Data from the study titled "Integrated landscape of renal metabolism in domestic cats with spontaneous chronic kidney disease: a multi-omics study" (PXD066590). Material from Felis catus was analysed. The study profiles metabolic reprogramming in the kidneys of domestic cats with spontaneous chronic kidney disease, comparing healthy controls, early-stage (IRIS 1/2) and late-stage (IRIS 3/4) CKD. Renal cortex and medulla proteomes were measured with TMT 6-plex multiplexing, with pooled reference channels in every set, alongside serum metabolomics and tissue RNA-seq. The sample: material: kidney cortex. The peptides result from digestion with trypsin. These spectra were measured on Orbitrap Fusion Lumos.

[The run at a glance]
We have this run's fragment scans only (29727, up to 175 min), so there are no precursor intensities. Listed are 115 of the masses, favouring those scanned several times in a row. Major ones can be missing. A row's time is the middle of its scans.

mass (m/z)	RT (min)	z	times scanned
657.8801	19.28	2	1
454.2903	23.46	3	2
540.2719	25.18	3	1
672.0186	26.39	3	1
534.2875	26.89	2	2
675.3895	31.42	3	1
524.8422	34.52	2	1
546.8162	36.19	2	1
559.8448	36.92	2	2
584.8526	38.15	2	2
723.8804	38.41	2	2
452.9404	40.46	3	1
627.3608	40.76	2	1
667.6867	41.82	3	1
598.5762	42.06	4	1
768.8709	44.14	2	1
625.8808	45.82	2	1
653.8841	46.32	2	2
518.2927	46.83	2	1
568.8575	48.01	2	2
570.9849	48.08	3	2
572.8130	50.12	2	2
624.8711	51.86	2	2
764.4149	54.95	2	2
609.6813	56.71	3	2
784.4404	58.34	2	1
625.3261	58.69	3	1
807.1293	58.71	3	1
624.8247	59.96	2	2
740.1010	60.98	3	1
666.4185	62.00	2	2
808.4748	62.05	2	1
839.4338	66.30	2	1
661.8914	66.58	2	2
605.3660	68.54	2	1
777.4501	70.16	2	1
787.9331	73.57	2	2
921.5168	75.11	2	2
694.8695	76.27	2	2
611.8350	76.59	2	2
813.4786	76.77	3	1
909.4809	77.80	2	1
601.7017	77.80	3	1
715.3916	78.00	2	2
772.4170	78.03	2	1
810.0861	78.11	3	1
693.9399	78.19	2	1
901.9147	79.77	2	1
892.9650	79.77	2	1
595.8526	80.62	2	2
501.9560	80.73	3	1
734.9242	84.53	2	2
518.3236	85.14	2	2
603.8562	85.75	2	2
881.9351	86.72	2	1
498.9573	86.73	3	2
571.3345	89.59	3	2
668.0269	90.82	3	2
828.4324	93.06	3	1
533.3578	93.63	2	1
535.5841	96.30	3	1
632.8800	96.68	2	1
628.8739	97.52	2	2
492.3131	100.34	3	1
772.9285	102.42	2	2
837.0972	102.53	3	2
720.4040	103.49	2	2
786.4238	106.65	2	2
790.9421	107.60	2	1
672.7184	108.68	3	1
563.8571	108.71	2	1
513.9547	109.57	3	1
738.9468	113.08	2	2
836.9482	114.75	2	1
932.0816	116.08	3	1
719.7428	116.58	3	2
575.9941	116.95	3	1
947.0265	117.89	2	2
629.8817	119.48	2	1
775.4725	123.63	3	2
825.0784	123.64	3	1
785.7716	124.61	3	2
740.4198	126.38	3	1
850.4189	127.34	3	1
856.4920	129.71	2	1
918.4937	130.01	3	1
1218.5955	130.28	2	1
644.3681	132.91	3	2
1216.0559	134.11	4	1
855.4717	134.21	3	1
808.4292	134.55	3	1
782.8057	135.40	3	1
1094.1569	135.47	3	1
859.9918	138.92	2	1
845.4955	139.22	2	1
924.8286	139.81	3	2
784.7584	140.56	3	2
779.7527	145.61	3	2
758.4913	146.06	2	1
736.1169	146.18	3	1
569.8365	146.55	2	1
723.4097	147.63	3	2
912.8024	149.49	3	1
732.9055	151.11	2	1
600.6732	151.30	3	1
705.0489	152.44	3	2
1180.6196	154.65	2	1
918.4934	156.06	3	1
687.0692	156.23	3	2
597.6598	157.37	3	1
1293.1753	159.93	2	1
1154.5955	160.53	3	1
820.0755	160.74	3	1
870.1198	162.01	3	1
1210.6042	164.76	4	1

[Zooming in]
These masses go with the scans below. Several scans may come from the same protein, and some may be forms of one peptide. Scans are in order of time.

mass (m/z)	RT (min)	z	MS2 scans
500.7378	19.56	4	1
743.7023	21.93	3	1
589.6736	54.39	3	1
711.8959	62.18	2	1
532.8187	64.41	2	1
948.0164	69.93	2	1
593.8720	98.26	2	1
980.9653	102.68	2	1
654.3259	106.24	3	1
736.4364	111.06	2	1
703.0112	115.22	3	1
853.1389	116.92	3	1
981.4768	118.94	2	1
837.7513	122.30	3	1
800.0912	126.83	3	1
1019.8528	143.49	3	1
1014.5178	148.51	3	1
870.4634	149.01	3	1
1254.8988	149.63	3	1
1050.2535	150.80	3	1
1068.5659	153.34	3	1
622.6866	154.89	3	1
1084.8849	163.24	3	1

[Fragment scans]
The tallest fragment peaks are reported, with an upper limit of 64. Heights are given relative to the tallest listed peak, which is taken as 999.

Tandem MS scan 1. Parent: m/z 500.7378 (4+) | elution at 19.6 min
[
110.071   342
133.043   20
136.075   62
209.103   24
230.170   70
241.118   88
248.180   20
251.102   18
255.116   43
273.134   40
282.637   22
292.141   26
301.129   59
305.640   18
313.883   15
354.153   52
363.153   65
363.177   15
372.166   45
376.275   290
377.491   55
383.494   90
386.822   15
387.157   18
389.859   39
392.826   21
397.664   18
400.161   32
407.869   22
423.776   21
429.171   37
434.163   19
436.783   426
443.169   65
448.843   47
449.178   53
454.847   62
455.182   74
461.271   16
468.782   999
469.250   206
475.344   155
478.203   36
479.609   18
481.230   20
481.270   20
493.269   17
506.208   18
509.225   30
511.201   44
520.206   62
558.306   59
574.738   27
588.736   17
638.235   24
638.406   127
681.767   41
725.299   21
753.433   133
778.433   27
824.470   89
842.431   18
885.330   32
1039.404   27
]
Matches: {"HYAHTDC[+57.0215]PGHADYVK[+229.1629]": "secure, 99%"}
From: Elongation factor Tu (TUFM, A0ABI7Z494)
Annotation: 110.071 (imm. H); 133.043 (imm. C(cam)); 136.075 (imm. Y); 209.103 (int(AH)); 230.170 (tag ion); 255.116 (b4²⁺); 273.134 (a2); 292.141 (int(PGH)); 301.129 (b2); 305.640 (b5²⁺); 354.153 (b3-H2O); 363.153 (b6²⁺); 363.177 (int(PGHA)); 372.166 (b3); 376.275 (y1); 392.826 (b10³⁺); 434.163 (b7-H2O²⁺); 443.169 (b7²⁺); 454.847 (b12³⁺); 455.182 (b12³⁺ iso1); 475.344 (y2); 478.203 (int(PGHAD)); 481.230 (a4); 481.270 (y6²⁺); 509.225 (b4); 511.201 (b9-H2O²⁺); 520.206 (b9²⁺); 558.306 (y8²⁺); 588.736 (b10²⁺); 638.406 (y3); 681.767 (b12²⁺); 725.299 (b6); 753.433 (y4); 824.470 (y5); 885.330 (b7); 1039.404 (b9)

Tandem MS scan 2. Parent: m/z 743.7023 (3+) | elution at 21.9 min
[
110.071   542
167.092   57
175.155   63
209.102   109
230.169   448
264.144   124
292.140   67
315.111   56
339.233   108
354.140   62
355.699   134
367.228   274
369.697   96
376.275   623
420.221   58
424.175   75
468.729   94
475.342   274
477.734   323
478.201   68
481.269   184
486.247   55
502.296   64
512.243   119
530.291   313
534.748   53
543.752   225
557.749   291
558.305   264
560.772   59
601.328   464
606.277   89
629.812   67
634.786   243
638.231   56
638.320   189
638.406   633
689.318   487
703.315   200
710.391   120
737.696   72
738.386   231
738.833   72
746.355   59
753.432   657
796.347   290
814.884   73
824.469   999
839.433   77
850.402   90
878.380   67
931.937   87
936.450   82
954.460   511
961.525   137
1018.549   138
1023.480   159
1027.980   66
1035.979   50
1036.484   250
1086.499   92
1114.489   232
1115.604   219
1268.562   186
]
Against scan 1, the neutral mass is about 229.16 Da heavier. Shared peaks include that scan's y1, y2, y3, y4, y5, y6²⁺ and y8²⁺. Moved by the same mass, divided by the ion's charge: scan 1's b2 to 530.291, b3 to 601.328, b4 to 738.386, b4²⁺ to 369.697, b5²⁺ to 420.221.
Matches: {"[+229.1629]-HYAHTDC[+57.0215]PGHADYVK[+229.1629]": "secure, 99%"}
From: Elongation factor Tu (TUFM, A0ABI7Z494)
Annotation: 110.071 (imm. H); 209.102 (int(AH)); 230.169 (tag ion); 292.140 (int(PGH)); 315.111 (int(C[+57.0215]PG)); 339.233 (a1); 354.140 (int(HTD)); 367.228 (b1); 369.697 (b4²⁺); 376.275 (y1); 420.221 (b5²⁺); 468.729 (b6-H2O²⁺); 475.342 (y2); 477.734 (b6²⁺); 478.201 (int(PGHAD)); 481.269 (y6²⁺); 502.296 (a2); 530.291 (b2); 557.749 (b7²⁺); 558.305 (y8²⁺); 601.328 (b3); 606.277 (b8²⁺); 629.812 (y9-NH3²⁺); 634.786 (b9²⁺); 638.320 (y9²⁺); 638.406 (y3); 703.315 (b10²⁺); 710.391 (a4); 737.696 (p-H2O³⁺); 738.386 (b4); 738.833 (b11²⁺); 746.355 (y11²⁺); 753.432 (y4); 796.347 (b12²⁺); 814.884 (y12²⁺); 824.469 (y5); 839.433 (b5); 850.402 (y13²⁺); 931.937 (y14²⁺); 936.450 (b6-H2O); 954.460 (b6); 961.525 (y6); 1018.549 (y7); 1086.499 (a7); 1114.489 (b7); 1115.604 (y8); 1268.562 (b9)

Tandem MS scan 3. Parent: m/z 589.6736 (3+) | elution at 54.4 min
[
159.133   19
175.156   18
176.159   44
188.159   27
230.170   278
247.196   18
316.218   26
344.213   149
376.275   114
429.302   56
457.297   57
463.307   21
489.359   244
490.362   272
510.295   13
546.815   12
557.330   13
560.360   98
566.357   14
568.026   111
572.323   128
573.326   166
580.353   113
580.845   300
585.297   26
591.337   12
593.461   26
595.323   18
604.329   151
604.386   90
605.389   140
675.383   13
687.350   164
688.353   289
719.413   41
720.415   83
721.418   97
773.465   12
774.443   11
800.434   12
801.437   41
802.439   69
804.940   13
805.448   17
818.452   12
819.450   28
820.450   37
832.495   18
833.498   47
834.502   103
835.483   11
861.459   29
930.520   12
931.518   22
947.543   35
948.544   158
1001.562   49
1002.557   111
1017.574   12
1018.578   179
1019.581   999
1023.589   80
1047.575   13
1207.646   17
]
Matches: {"[+229.1629]-IRYESLTDPSK[+229.1629]": "probable, 90%"}
From: Heat shock protein 90 alpha family class A member 1 (HSP90AA1, A0ABI7XXT9)
Annotation: 230.170 (tag ion); 376.275 (y1); 463.307 (y2); 546.815 (b7²⁺); 560.360 (y3); 595.323 (b8-H2O²⁺); 604.329 (b8²⁺); 675.383 (y4); 861.459 (b5-NH3); 1207.646 (b8)

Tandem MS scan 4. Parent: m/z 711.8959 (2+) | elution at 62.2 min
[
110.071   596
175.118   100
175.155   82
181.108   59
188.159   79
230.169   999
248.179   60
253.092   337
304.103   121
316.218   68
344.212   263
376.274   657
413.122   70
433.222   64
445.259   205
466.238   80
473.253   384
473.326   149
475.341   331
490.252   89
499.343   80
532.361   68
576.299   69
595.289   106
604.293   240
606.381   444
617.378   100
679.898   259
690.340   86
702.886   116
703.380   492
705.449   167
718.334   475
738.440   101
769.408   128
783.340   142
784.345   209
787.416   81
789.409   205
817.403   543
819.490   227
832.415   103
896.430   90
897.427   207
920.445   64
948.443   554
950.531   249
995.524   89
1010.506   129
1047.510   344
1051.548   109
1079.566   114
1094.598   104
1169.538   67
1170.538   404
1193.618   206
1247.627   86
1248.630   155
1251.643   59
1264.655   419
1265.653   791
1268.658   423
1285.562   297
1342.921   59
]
Matches: {"[+229.1629]-NEMNVMVK[+229.1629]": "secure, 99%"}
From: Inositol-1-monophosphatase (IMPA1, A0ABI7W7E2)
Annotation: 230.169 (tag ion); 316.218 (a1); 344.212 (b1); 376.274 (y1); 445.259 (a2); 473.253 (b2); 475.341 (y2); 576.299 (a3); 604.293 (b3); 606.381 (y3); 690.340 (a4); 702.886 (p-H2O²⁺); 703.380 (p-NH3²⁺); 705.449 (y4); 718.334 (b4); 789.409 (a5); 817.403 (b5); 819.490 (y5); 920.445 (a6); 948.443 (b6); 950.531 (y6); 1047.510 (b7); 1079.566 (y7)

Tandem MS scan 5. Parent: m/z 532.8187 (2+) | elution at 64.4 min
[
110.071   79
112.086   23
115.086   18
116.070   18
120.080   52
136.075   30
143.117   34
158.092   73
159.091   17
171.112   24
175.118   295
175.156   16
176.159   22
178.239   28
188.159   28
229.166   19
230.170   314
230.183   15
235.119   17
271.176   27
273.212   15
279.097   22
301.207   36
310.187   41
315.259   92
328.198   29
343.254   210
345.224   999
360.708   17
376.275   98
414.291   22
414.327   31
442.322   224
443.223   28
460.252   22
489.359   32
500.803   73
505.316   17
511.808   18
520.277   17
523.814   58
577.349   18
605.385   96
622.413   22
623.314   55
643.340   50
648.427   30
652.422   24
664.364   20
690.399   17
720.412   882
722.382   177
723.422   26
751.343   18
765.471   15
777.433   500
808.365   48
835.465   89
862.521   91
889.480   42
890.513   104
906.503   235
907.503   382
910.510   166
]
Matches: {"[+229.1629]-LVYDGIR": "secure, 99%"}
From: Catenin alpha 1 (CTNNA1, A0ABI7ZCV9)
Annotation: 112.086 (imm. R-NH3); 136.075 (imm. Y); 143.117 (int(GI-CO)); 158.092 (y1-NH3); 171.112 (int(GI)); 175.118 (y1); 230.170 (tag ion); 271.176 (y2-NH3); 279.097 (int(YD)); 315.259 (a1); 328.198 (y3-NH3); 343.254 (b1); 345.224 (y3); 414.327 (a2); 442.322 (b2); 443.223 (y4-NH3); 460.252 (y4); 523.814 (p-H2O²⁺); 605.385 (b3); 623.314 (y5); 720.412 (b4); 722.382 (y6); 777.433 (b5); 862.521 (a6); 890.513 (b6)

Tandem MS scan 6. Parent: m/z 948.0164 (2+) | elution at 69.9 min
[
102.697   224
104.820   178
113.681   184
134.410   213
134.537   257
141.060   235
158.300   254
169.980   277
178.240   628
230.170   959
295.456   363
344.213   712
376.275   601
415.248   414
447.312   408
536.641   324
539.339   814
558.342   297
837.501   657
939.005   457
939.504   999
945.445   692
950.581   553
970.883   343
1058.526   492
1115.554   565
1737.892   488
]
Matches: {"[+229.1629]-NAGTEQDLGIQYK[+229.1629]": "secure, 99%"}
From: Catenin alpha 1 (CTNNA1, A0ABI7ZCV9)
Annotation: 230.170 (tag ion); 344.213 (b1); 376.275 (y1); 415.248 (b2); 539.339 (y2); 837.501 (y5); 939.005 (p-H2O²⁺); 939.504 (p-NH3²⁺); 945.445 (b7); 950.581 (y6); 1058.526 (b8); 1115.554 (b9)

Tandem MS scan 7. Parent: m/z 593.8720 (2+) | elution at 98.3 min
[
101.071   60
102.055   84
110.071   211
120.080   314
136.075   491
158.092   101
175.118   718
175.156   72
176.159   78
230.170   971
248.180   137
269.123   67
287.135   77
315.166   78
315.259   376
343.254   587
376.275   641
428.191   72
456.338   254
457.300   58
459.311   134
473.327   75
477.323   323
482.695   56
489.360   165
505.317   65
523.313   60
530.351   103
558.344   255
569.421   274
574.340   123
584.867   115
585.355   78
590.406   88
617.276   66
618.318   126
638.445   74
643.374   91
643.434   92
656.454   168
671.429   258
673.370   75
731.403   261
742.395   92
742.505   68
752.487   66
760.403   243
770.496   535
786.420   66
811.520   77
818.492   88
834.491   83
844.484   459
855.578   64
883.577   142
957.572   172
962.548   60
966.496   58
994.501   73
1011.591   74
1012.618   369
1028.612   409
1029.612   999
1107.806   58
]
Matches: {"[+229.1629]-IILSNLER": "secure, 99%"}
From: Inositol-1-monophosphatase (IMPA1, A0ABI7W7E2)
Annotation: 102.055 (imm. E); 158.092 (y1-NH3); 175.118 (y1); 230.170 (tag ion); 287.135 (y2-NH3); 315.166 (int(LSN)); 315.259 (a1); 343.254 (b1); 456.338 (b2); 569.421 (b3); 584.867 (p-H2O²⁺); 585.355 (p-NH3²⁺); 618.318 (y5); 638.445 (b4-H2O); 656.454 (b4); 731.403 (y6); 742.505 (a5); 752.487 (b5-H2O); 770.496 (b5); 844.484 (y7); 883.577 (b6); 1012.618 (b7)

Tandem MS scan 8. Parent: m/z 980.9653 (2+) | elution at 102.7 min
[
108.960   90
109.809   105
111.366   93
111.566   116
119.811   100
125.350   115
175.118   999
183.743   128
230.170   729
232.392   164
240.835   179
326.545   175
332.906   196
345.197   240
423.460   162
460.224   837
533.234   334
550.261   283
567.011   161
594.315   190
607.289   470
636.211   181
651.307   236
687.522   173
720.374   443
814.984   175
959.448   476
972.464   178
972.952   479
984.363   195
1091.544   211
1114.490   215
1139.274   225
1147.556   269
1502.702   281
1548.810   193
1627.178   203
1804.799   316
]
Matches: {"[+229.1629]-DDFLQQNGYTPYDR": "secure, 99%"}
From: V-type proton ATPase catalytic subunit A (ATP6V1A, A0ABI7XGE4)
Annotation: 175.118 (y1); 230.170 (tag ion); 345.197 (b1); 460.224 (b2); 533.234 (y4-NH3); 550.261 (y4); 607.289 (b3); 651.307 (y5); 720.374 (b4); 1147.556 (b8)

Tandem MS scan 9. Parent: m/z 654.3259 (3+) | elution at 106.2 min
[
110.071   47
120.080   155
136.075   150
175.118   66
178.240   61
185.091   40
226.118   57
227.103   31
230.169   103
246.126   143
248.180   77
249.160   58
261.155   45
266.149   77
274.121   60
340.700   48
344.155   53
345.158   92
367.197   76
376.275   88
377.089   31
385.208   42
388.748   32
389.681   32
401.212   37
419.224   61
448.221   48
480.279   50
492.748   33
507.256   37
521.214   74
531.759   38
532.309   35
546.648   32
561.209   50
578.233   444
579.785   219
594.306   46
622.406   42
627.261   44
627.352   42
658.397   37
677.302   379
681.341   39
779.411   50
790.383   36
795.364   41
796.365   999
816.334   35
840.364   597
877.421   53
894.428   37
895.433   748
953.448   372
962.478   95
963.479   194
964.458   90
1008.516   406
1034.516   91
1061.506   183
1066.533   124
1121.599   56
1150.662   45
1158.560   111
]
Matches: {"[+229.1629]-YSNSDVIIYVGC[+57.0215]GER": "secure, 99%"}
From: V-type proton ATPase catalytic subunit A (ATP6V1A, A0ABI7XGE4)
Annotation: 136.075 (imm. Y); 175.118 (y1); 230.169 (tag ion); 344.155 (y3-NH3); 521.214 (y4); 561.209 (y5-NH3); 578.233 (y5); 594.306 (b3); 677.302 (y6); 681.341 (b4); 796.365 (b5); 840.364 (y7); 877.421 (b6-H2O); 895.433 (b6); 953.448 (y8); 1008.516 (b7); 1066.533 (y9); 1121.599 (b8)

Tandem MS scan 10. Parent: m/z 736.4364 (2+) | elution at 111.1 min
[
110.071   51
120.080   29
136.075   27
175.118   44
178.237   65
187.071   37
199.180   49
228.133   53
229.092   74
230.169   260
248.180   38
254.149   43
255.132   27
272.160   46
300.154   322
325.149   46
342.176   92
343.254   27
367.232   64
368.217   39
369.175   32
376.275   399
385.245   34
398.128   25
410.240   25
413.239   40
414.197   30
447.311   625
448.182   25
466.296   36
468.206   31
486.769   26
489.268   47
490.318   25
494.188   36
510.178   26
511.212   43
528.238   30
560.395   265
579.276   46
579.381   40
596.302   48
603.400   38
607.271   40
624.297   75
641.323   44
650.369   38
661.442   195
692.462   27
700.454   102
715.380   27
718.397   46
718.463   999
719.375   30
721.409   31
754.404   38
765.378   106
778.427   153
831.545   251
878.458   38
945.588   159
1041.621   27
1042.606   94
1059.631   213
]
Matches: {"ADLINNLGTIAK[+229.1629]": "secure, 99%"}
From: Heat shock protein 90 alpha family class A member 1 (HSP90AA1, A0ABI7XXT9)
Annotation: 187.071 (b2); 228.133 (int(IN)); 229.092 (int(NN)); 230.169 (tag ion); 272.160 (a3); 300.154 (b3); 342.176 (int(INN)); 376.275 (y1); 385.245 (a4); 413.239 (b4); 447.311 (y2); 560.395 (y3); 624.297 (b6-NH3); 641.323 (b6); 661.442 (y4); 700.454 (y5-H2O); 718.463 (y5); 754.404 (b7); 831.545 (y6); 945.588 (y7); 1041.621 (y8-H2O); 1042.606 (y8-NH3); 1059.631 (y8)

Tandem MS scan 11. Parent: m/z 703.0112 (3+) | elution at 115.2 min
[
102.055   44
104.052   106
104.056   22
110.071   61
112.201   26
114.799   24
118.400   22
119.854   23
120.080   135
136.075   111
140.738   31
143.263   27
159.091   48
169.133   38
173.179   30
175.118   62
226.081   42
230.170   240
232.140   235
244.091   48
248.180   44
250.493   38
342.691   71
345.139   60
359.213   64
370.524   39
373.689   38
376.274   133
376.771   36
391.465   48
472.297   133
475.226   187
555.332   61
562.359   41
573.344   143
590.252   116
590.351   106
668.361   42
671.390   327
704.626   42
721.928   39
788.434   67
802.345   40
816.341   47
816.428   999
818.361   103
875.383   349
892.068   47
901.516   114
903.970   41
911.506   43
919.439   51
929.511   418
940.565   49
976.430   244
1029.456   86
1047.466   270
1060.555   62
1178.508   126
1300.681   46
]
Matches: {"[+229.1629]-EITENLMATGDLDQDGR": "secure, 99%"}
From: Lymphocyte cytosolic protein 1 (LCP1, A0ABI7ZKA3)
Annotation: 102.055 (imm. E); 104.052 (imm. M); 175.118 (y1); 226.081 (int(EN-H2O)); 230.170 (tag ion); 232.140 (y2); 244.091 (int(EN)); 345.139 (int(TEN)); 359.213 (b1); 472.297 (b2); 475.226 (y4); 555.332 (b3-H2O); 573.344 (b3); 590.252 (y5); 788.434 (a5); 816.428 (b5); 818.361 (y7); 875.383 (y8); 901.516 (a6); 911.506 (b6-H2O); 929.511 (b6); 976.430 (y9); 1029.456 (y10-H2O); 1047.466 (y10); 1060.555 (b7); 1178.508 (y11)

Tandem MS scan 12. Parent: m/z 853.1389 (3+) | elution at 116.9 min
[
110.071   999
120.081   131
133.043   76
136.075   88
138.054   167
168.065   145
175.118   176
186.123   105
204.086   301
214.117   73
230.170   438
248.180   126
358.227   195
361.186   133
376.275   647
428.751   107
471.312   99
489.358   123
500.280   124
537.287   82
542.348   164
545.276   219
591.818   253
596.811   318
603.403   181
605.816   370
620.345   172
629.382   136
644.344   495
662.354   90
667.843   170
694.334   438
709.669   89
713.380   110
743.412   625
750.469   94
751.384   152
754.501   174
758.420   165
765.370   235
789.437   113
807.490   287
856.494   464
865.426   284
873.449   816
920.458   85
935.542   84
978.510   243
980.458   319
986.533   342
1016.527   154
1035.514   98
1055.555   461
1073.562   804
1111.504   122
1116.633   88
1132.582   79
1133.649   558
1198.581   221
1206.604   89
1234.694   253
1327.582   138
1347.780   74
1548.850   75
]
Matches: {"[+229.1629]-QLASEDISHITPTQGFNIK[+229.1629]": "secure, 99%"}
From: ARF like GTPase 3 (ARL3, A0ABI7XCL9)
Annotation: 110.071 (imm. H); 120.081 (imm. F); 230.170 (tag ion); 358.227 (b1); 376.275 (y1); 471.312 (b2); 489.358 (y2); 542.348 (b3); 596.811 (b9-H2O²⁺); 603.403 (y3); 605.816 (b9²⁺); 629.382 (b4); 662.354 (b10²⁺); 750.469 (y4); 758.420 (b5); 807.490 (y5); 873.449 (b6); 935.542 (y6); 986.533 (b7); 1055.555 (b8-H2O); 1073.562 (b8); 1133.649 (y8); 1234.694 (y9); 1347.780 (y10)

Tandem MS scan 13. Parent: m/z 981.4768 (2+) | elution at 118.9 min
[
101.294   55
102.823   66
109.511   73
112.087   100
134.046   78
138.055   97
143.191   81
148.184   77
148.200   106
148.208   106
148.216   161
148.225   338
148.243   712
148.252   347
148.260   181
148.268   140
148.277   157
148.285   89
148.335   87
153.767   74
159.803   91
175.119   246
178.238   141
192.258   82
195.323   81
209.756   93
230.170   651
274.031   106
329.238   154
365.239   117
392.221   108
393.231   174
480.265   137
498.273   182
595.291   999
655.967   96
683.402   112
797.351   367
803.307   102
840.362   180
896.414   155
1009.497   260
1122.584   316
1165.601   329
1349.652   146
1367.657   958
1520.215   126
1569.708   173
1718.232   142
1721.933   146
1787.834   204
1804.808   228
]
Relative to scan 9, this peptide measures about 0.98 Da heavier. Shared peaks include scan 9's y1 and y7. Shifted by that mass: scan 9's b3 to 595.291, b5 to 797.351, b6 to 896.414, b7 to 1009.497, b8 to 1122.584.
Matches: {"[+229.1629]-YSN[+0.9840]SDVIIYVGC[+57.0215]GER": "secure, 99%"}
From: V-type proton ATPase catalytic subunit A (ATP6V1A, A0ABI7XGE4)
Annotation: 112.087 (imm. R-NH3); 175.119 (y1); 230.170 (tag ion); 365.239 (a1); 393.231 (b1); 480.265 (b2); 595.291 (b3); 797.351 (b5); 840.362 (y7); 896.414 (b6); 1009.497 (b7); 1122.584 (b8); 1165.601 (y10); 1349.652 (y12-H2O); 1367.657 (y12); 1569.708 (y14); 1787.834 (b14)

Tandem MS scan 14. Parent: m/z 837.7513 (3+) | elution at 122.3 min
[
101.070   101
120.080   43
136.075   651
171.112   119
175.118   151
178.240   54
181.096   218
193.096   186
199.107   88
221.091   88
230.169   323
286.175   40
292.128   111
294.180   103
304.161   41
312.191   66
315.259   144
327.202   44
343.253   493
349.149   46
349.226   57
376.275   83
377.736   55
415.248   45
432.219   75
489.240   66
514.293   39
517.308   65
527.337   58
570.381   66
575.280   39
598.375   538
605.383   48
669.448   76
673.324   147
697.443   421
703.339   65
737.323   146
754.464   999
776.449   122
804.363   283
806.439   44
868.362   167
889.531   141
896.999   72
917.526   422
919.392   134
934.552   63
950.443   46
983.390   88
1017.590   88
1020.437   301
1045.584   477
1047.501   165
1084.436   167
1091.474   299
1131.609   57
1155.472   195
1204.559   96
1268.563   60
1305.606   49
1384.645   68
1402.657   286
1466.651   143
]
Matches: {"[+229.1629]-IPSAVGYQPTLATDMGTM[+15.9949]QER": "secure, 98%"}
From: ATP synthase subunit beta (ATP5F1B, A0ABI7XJT4)
Annotation: 101.070 (imm. Q); 136.075 (imm. Y); 171.112 (int(AV)); 175.118 (y1); 181.096 (int(PT-H2O)); 193.096 (int(GY-CO)); 199.107 (int(PT)); 221.091 (int(GY)); 230.169 (tag ion); 286.175 (int(TLA)); 292.128 (int(YQ)); 294.180 (int(PTL-H2O)); 304.161 (y2); 312.191 (int(PTL)); 315.259 (a1); 343.253 (b1); 349.149 (int(GYQ)); 432.219 (y3); 527.337 (b3); 570.381 (a4); 575.280 (int(PSAVGY)); 598.375 (b4); 669.448 (a5); 673.324 (y6-CH4SO); 697.443 (b5); 737.323 (y6); 754.464 (b6); 804.363 (y7-CH4SO); 868.362 (y7); 889.531 (a7); 917.526 (b7); 919.392 (y8-CH4SO); 983.390 (y8); 1017.590 (a8); 1020.437 (y9-CH4SO); 1045.584 (b8); 1084.436 (y9); 1091.474 (y10-CH4SO); 1155.472 (y10); 1204.559 (y11-CH4SO); 1268.563 (y11); 1305.606 (y12-CH4SO); 1402.657 (y13-CH4SO); 1466.651 (y13)

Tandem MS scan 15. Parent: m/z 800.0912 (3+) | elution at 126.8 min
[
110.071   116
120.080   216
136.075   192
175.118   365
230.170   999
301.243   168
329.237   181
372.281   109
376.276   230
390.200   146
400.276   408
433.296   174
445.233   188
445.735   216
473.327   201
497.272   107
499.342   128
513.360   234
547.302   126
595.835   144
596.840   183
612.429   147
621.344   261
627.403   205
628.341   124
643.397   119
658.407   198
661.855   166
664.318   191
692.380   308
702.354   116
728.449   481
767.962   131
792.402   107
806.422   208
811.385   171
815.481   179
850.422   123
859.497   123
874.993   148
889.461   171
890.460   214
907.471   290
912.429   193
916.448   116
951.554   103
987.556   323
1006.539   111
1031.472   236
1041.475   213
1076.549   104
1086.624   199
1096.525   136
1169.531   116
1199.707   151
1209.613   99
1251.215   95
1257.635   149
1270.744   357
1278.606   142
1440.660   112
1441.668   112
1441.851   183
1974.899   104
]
Matches: {"[+229.1629]-AVVQTPGC[+57.0215]VLLDVDAGPSTNR": "probable, 90%"}
From: Formimidoyltransferase-cyclodeaminase (FTCD, A0ABI8AES8)
Annotation: 175.118 (y1); 230.170 (tag ion); 372.281 (a2); 400.276 (b2); 499.342 (b3); 627.403 (b4); 702.354 (y7); 728.449 (b5); 916.448 (y9); 1031.472 (y10); 1257.635 (y12)

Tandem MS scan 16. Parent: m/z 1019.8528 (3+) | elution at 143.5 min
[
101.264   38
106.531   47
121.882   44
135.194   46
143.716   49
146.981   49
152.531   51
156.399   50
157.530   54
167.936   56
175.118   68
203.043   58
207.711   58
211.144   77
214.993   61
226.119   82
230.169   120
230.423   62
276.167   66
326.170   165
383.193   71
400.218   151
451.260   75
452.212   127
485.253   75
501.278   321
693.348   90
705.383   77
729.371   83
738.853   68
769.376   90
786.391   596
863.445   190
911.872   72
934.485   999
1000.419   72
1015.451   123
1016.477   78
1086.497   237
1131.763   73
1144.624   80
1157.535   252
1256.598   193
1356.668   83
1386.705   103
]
Matches: {"[+229.1629]-NM[+15.9949]ITGTAPLDGC[+57.0215]ILVVAANDGPMPQTR": "secure, 99%"}
From: Elongation factor Tu (TUFM, A0ABI7Z494)
Annotation: 175.118 (y1); 211.144 (int(PL)); 226.119 (int(PQ)); 230.169 (tag ion); 276.167 (y2); 326.170 (int(PLD)); 383.193 (int(PLDG)); 501.278 (y4); 705.383 (b4); 729.371 (y6); 786.391 (y7); 863.445 (b6); 934.485 (b7); 1015.451 (y9); 1086.497 (y10); 1144.624 (b9); 1157.535 (y11); 1256.598 (y12)

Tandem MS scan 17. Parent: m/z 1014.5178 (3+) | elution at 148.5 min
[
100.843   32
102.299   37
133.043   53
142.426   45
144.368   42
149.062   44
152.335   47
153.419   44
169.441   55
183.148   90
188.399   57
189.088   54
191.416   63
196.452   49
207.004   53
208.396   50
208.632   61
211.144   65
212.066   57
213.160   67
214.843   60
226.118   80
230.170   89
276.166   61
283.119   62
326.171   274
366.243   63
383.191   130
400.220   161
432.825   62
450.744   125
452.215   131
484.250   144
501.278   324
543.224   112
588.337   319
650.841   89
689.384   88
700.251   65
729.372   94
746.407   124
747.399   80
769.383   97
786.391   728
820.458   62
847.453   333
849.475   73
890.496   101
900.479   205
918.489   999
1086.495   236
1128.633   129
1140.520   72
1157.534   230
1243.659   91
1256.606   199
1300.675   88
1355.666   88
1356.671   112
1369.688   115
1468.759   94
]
Against scan 16, this peptide measures about 16.01 Da lighter. The peaks in common include that scan's y2, y4, y6, y7, y10, y11 and y12. Moved by the same mass: that scan's b4 to 689.384, b6 to 847.453, b7 to 918.489, b9 to 1128.633.
Matches: {"[+229.1629]-NMITGTAPLDGC[+57.0215]ILVVAANDGPMPQTR": "secure, 99%"}
From: Elongation factor Tu (TUFM, A0ABI7Z494)
Annotation: 133.043 (imm. C(cam)); 183.148 (int(PL-CO)); 211.144 (int(PL)); 213.160 (int(LV)); 226.118 (int(PQ)); 230.170 (tag ion); 276.166 (y2); 326.171 (int(PLD)); 383.191 (int(PLDG)); 484.250 (y4-NH3); 501.278 (y4); 543.224 (int(PLDGC[+57.0215])); 588.337 (b3); 689.384 (b4); 729.372 (y6); 746.407 (b5); 786.391 (y7); 847.453 (b6); 890.496 (a7); 900.479 (b7-H2O); 918.489 (b7); 1086.495 (y10); 1128.633 (b9); 1140.520 (y11-NH3); 1157.534 (y11); 1243.659 (b10); 1256.606 (y12); 1300.675 (b11); 1355.666 (y13); 1356.671 (y13 iso1); 1468.759 (y14)

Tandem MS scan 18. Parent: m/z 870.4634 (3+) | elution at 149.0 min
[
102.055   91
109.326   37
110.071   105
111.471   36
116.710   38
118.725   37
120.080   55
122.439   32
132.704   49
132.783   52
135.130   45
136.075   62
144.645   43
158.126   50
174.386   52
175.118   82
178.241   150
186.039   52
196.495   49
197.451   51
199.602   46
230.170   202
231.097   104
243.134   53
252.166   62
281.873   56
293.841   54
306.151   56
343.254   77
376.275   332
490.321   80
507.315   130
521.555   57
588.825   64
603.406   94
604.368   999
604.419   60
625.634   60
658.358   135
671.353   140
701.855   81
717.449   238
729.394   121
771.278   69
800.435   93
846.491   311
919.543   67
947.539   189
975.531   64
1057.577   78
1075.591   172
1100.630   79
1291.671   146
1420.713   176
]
Matches: {"[+229.1629]-LFLNETQTDEITEEIPMK[+229.1629]": "secure, 99%"}
From: isoleucine--tRNA ligase (IARS1, A0ABI7X2A0)
Annotation: 102.055 (imm. E); 120.080 (imm. F); 230.170 (tag ion); 231.097 (int(ET)); 243.134 (int(EI)); 343.254 (b1); 376.275 (y1); 490.321 (b2); 507.315 (y2); 603.406 (b3); 604.368 (y3); 717.449 (b4); 846.491 (b5); 919.543 (a6); 947.539 (b6); 975.531 (y6); 1057.577 (b7-H2O); 1075.591 (b7); 1291.671 (b9); 1420.713 (b10)

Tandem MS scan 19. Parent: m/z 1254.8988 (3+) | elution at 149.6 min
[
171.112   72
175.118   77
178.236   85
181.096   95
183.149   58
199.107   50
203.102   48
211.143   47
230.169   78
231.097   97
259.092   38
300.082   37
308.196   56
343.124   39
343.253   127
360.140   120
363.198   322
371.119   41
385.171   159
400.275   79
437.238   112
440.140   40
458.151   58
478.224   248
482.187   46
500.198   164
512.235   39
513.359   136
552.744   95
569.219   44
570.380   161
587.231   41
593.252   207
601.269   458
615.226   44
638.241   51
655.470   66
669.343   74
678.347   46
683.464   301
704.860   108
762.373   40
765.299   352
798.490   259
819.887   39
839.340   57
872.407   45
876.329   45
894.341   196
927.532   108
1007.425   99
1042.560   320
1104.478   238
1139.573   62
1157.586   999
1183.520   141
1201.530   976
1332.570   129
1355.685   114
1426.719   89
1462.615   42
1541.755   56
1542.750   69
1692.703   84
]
Matches: {"[+229.1629]-LGLGIDEDDPTADDSSAAVTEEMPPLEGDDDTSR": "secure, 99%"}
From: Heat shock protein 90 alpha family class A member 1 (HSP90AA1, A0ABI7XXT9)
Annotation: 171.112 (int(GL)); 175.118 (y1); 181.096 (int(PT-H2O)); 183.149 (int(PL-CO)); 199.107 (int(PT)); 203.102 (int(TE-CO)); 211.143 (int(PL)); 230.169 (tag ion); 231.097 (int(TE)); 259.092 (int(EE)); 308.196 (int(PPL)); 343.253 (b1); 360.140 (int(TEE)); 363.198 (y3); 385.171 (int(DPTA)); 400.275 (b2); 437.238 (int(PPLE)); 478.224 (y4); 500.198 (int(PTADD)); 512.235 (int(PLEGD)); 513.359 (b3); 552.744 (y10²⁺); 570.380 (b4); 587.231 (int(PTADDS)); 593.252 (y5); 601.269 (y11²⁺); 655.470 (a5); 683.464 (b5); 765.299 (y7); 798.490 (b6); 876.329 (y8-H2O); 894.341 (y8); 927.532 (b7); 1007.425 (y9); 1042.560 (b8); 1104.478 (y10); 1139.573 (b9-H2O); 1157.586 (b9); 1183.520 (y11-H2O); 1201.530 (y11); 1332.570 (y12); 1355.685 (b11); 1426.719 (b12); 1541.755 (b13); 1542.750 (b13 iso1)

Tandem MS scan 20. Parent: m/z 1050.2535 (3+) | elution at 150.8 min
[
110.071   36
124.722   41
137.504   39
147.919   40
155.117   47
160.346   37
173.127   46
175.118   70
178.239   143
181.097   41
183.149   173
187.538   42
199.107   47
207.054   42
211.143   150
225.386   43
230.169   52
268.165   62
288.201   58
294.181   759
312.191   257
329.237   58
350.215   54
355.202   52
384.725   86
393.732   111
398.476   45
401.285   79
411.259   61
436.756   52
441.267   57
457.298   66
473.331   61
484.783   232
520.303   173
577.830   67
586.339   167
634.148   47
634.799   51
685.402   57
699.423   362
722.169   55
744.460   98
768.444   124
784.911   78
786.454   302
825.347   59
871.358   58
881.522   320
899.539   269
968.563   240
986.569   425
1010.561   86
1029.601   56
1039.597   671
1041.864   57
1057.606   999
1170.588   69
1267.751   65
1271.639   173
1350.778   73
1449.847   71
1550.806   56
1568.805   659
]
Matches: {"[+229.1629]-VQELSLSAPLTVLPTVTC[+57.0215]EHTIEILR": "secure, 99%"}
From: Cystathionine beta-synthase (CBS, A0ABI7ZK01)
Annotation: 110.071 (imm. H); 175.118 (y1); 181.097 (int(PT-H2O)); 183.149 (int(PL-CO)); 199.107 (int(PT)); 211.143 (int(PL)); 230.169 (tag ion); 288.201 (y2); 294.181 (int(PLT-H2O)); 312.191 (int(PLT)); 329.237 (b1); 401.285 (y3); 411.259 (int(PLTV)); 441.267 (y7²⁺); 457.298 (b2); 586.339 (b3); 699.423 (b4); 744.460 (y6); 768.444 (b5-H2O); 784.911 (y13²⁺); 786.454 (b5); 881.522 (y7); 899.539 (b6); 968.563 (b7-H2O); 986.569 (b7); 1010.561 (y8); 1039.597 (b8-H2O); 1057.606 (b8); 1170.588 (y9); 1267.751 (b10); 1271.639 (y10); 1350.778 (b11-H2O); 1449.847 (b12-H2O); 1550.806 (y13-H2O); 1568.805 (y13)

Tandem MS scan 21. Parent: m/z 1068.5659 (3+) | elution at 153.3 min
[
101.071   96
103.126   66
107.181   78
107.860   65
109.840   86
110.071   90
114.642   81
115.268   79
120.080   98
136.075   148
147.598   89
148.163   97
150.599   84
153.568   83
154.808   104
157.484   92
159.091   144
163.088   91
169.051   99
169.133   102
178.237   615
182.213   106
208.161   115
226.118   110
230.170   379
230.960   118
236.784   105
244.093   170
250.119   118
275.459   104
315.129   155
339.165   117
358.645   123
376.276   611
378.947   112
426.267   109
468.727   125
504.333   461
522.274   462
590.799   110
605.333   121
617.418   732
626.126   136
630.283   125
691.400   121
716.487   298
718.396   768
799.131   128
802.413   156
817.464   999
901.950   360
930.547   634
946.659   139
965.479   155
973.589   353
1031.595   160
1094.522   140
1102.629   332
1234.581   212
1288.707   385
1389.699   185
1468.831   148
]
Matches: {"[+229.1629]-YEPVVLTDDQVDQALWEEQVLQK[+229.1629]": "secure, 99%"}
From: Translocase of inner mitochondrial membrane 29 (TIMM29, A0ABI8AM58)
Annotation: 101.071 (imm. Q); 136.075 (imm. Y); 159.091 (imm. W); 230.170 (tag ion); 244.093 (int(DQ)); 315.129 (int(DQA)); 376.276 (y1); 504.333 (y2); 522.274 (b2); 617.418 (y3); 716.487 (y4); 718.396 (b4); 817.464 (b5); 930.547 (b6); 973.589 (y6); 1031.595 (b7); 1102.629 (y7); 1288.707 (y8); 1389.699 (b10)

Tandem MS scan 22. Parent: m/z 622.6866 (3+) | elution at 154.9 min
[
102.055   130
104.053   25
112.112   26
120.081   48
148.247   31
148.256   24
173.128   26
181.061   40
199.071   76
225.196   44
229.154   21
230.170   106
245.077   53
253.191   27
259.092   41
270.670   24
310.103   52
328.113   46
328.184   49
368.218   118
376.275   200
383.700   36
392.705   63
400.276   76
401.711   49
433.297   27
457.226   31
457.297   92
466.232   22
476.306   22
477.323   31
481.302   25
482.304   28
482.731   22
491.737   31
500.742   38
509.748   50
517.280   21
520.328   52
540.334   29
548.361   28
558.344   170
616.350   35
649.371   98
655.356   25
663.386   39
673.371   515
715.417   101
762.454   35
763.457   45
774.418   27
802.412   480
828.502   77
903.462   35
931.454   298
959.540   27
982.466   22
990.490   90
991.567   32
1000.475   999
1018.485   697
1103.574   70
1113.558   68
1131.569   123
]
Matches: {"[+229.1629]-TADVVIMMLDATK[+229.1629]": "probable, 90%"}
From: OBG-type G domain-containing protein (DRG2, A0ABI8A7S1)
Annotation: 104.053 (imm. M); 230.170 (tag ion); 376.275 (y1); 477.323 (y2); 517.280 (b3); 548.361 (y3); 616.350 (b4); 663.386 (y4); 715.417 (b5); 828.502 (b6); 959.540 (b7)

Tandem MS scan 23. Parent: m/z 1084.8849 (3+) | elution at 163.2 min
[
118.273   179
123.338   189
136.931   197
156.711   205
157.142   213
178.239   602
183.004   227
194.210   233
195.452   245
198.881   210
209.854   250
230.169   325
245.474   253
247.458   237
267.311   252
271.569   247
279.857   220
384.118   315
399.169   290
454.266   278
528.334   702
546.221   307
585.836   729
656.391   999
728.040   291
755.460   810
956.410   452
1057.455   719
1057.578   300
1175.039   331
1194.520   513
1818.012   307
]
Matches: {"[+229.1629]-NLAQVSTNLLDFEVTALHTVYEETC[+57.0215]R": "probable, 90%"}
From: Formimidoyltransferase-cyclodeaminase (FTCD, A0ABI8AES8)
Annotation: 230.169 (tag ion); 528.334 (b3); 656.391 (b4); 755.460 (b5); 956.410 (y7); 1057.455 (y8); 1057.578 (b8); 1194.520 (y9)

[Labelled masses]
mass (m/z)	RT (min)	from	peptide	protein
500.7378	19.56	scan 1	HYAHTDC[+57.0215]PGHADYVK[+229.1629]	TUFM
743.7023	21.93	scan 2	[+229.1629]-HYAHTDC[+57.0215]PGHADYVK[+229.1629]	TUFM
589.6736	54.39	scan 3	[+229.1629]-IRYESLTDPSK[+229.1629]	HSP90AA1
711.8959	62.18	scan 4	[+229.1629]-NEMNVMVK[+229.1629]	IMPA1
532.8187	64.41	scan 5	[+229.1629]-LVYDGIR	CTNNA1
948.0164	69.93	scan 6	[+229.1629]-NAGTEQDLGIQYK[+229.1629]	CTNNA1
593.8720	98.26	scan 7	[+229.1629]-IILSNLER	IMPA1
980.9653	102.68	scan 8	[+229.1629]-DDFLQQNGYTPYDR	ATP6V1A
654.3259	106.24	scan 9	[+229.1629]-YSNSDVIIYVGC[+57.0215]GER	ATP6V1A
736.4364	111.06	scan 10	ADLINNLGTIAK[+229.1629]	HSP90AA1
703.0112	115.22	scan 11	[+229.1629]-EITENLMATGDLDQDGR	LCP1
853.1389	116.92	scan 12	[+229.1629]-QLASEDISHITPTQGFNIK[+229.1629]	ARL3
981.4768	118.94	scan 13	[+229.1629]-YSN[+0.9840]SDVIIYVGC[+57.0215]GER	ATP6V1A
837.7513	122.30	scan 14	[+229.1629]-IPSAVGYQPTLATDMGTM[+15.9949]QER	ATP5F1B
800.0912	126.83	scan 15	[+229.1629]-AVVQTPGC[+57.0215]VLLDVDAGPSTNR	FTCD
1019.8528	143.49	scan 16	[+229.1629]-NM[+15.9949]ITGTAPLDGC[+57.0215]ILVVAANDGPMPQTR	TUFM
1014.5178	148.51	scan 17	[+229.1629]-NMITGTAPLDGC[+57.0215]ILVVAANDGPMPQTR	TUFM
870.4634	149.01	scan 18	[+229.1629]-LFLNETQTDEITEEIPMK[+229.1629]	IARS1
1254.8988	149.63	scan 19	[+229.1629]-LGLGIDEDDPTADDSSAAVTEEMPPLEGDDDTSR	HSP90AA1
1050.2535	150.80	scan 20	[+229.1629]-VQELSLSAPLTVLPTVTC[+57.0215]EHTIEILR	CBS
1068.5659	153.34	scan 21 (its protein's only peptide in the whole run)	[+229.1629]-YEPVVLTDDQVDQALWEEQVLQK[+229.1629]	TIMM29 (rests on one peptide)
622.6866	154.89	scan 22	[+229.1629]-TADVVIMMLDATK[+229.1629]	DRG2
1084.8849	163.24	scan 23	[+229.1629]-NLAQVSTNLLDFEVTALHTVYEETC[+57.0215]R	FTCD

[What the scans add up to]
- Scans 1, 2, 16 and 17: 2 peptides of Elongation factor Tu (TUFM, A0ABI7Z494). These scans cover residues 392-433 of its 723 residues.
- Scans 3, 10 and 19: 3 peptides of Heat shock protein 90 alpha family class A member 1 (HSP90AA1, A0ABI7XXT9). These scans cover residues 114-124, 156-167 and 750-783 of its 788 residues.
- Scans 4 and 7: 2 peptides of Inositol-1-monophosphatase (IMPA1, A0ABI7W7E2). These scans cover residues 69-76 and 214-221 of its 317 residues.
- Scans 5 and 6: 2 peptides of Catenin alpha 1 (CTNNA1, A0ABI7ZCV9). These scans cover residues 166-178 and 639-645 of its 928 residues.
- Scans 8, 9 and 13: 2 peptides of V-type proton ATPase catalytic subunit A (ATP6V1A, A0ABI7XGE4). These scans cover residues 267-281 and 518-531 of its 618 residues.
- Scans 15 and 23: 2 peptides of Formimidoyltransferase-cyclodeaminase (FTCD, A0ABI8AES8). These scans cover residues 26-46 and 230-255 of its 541 residues.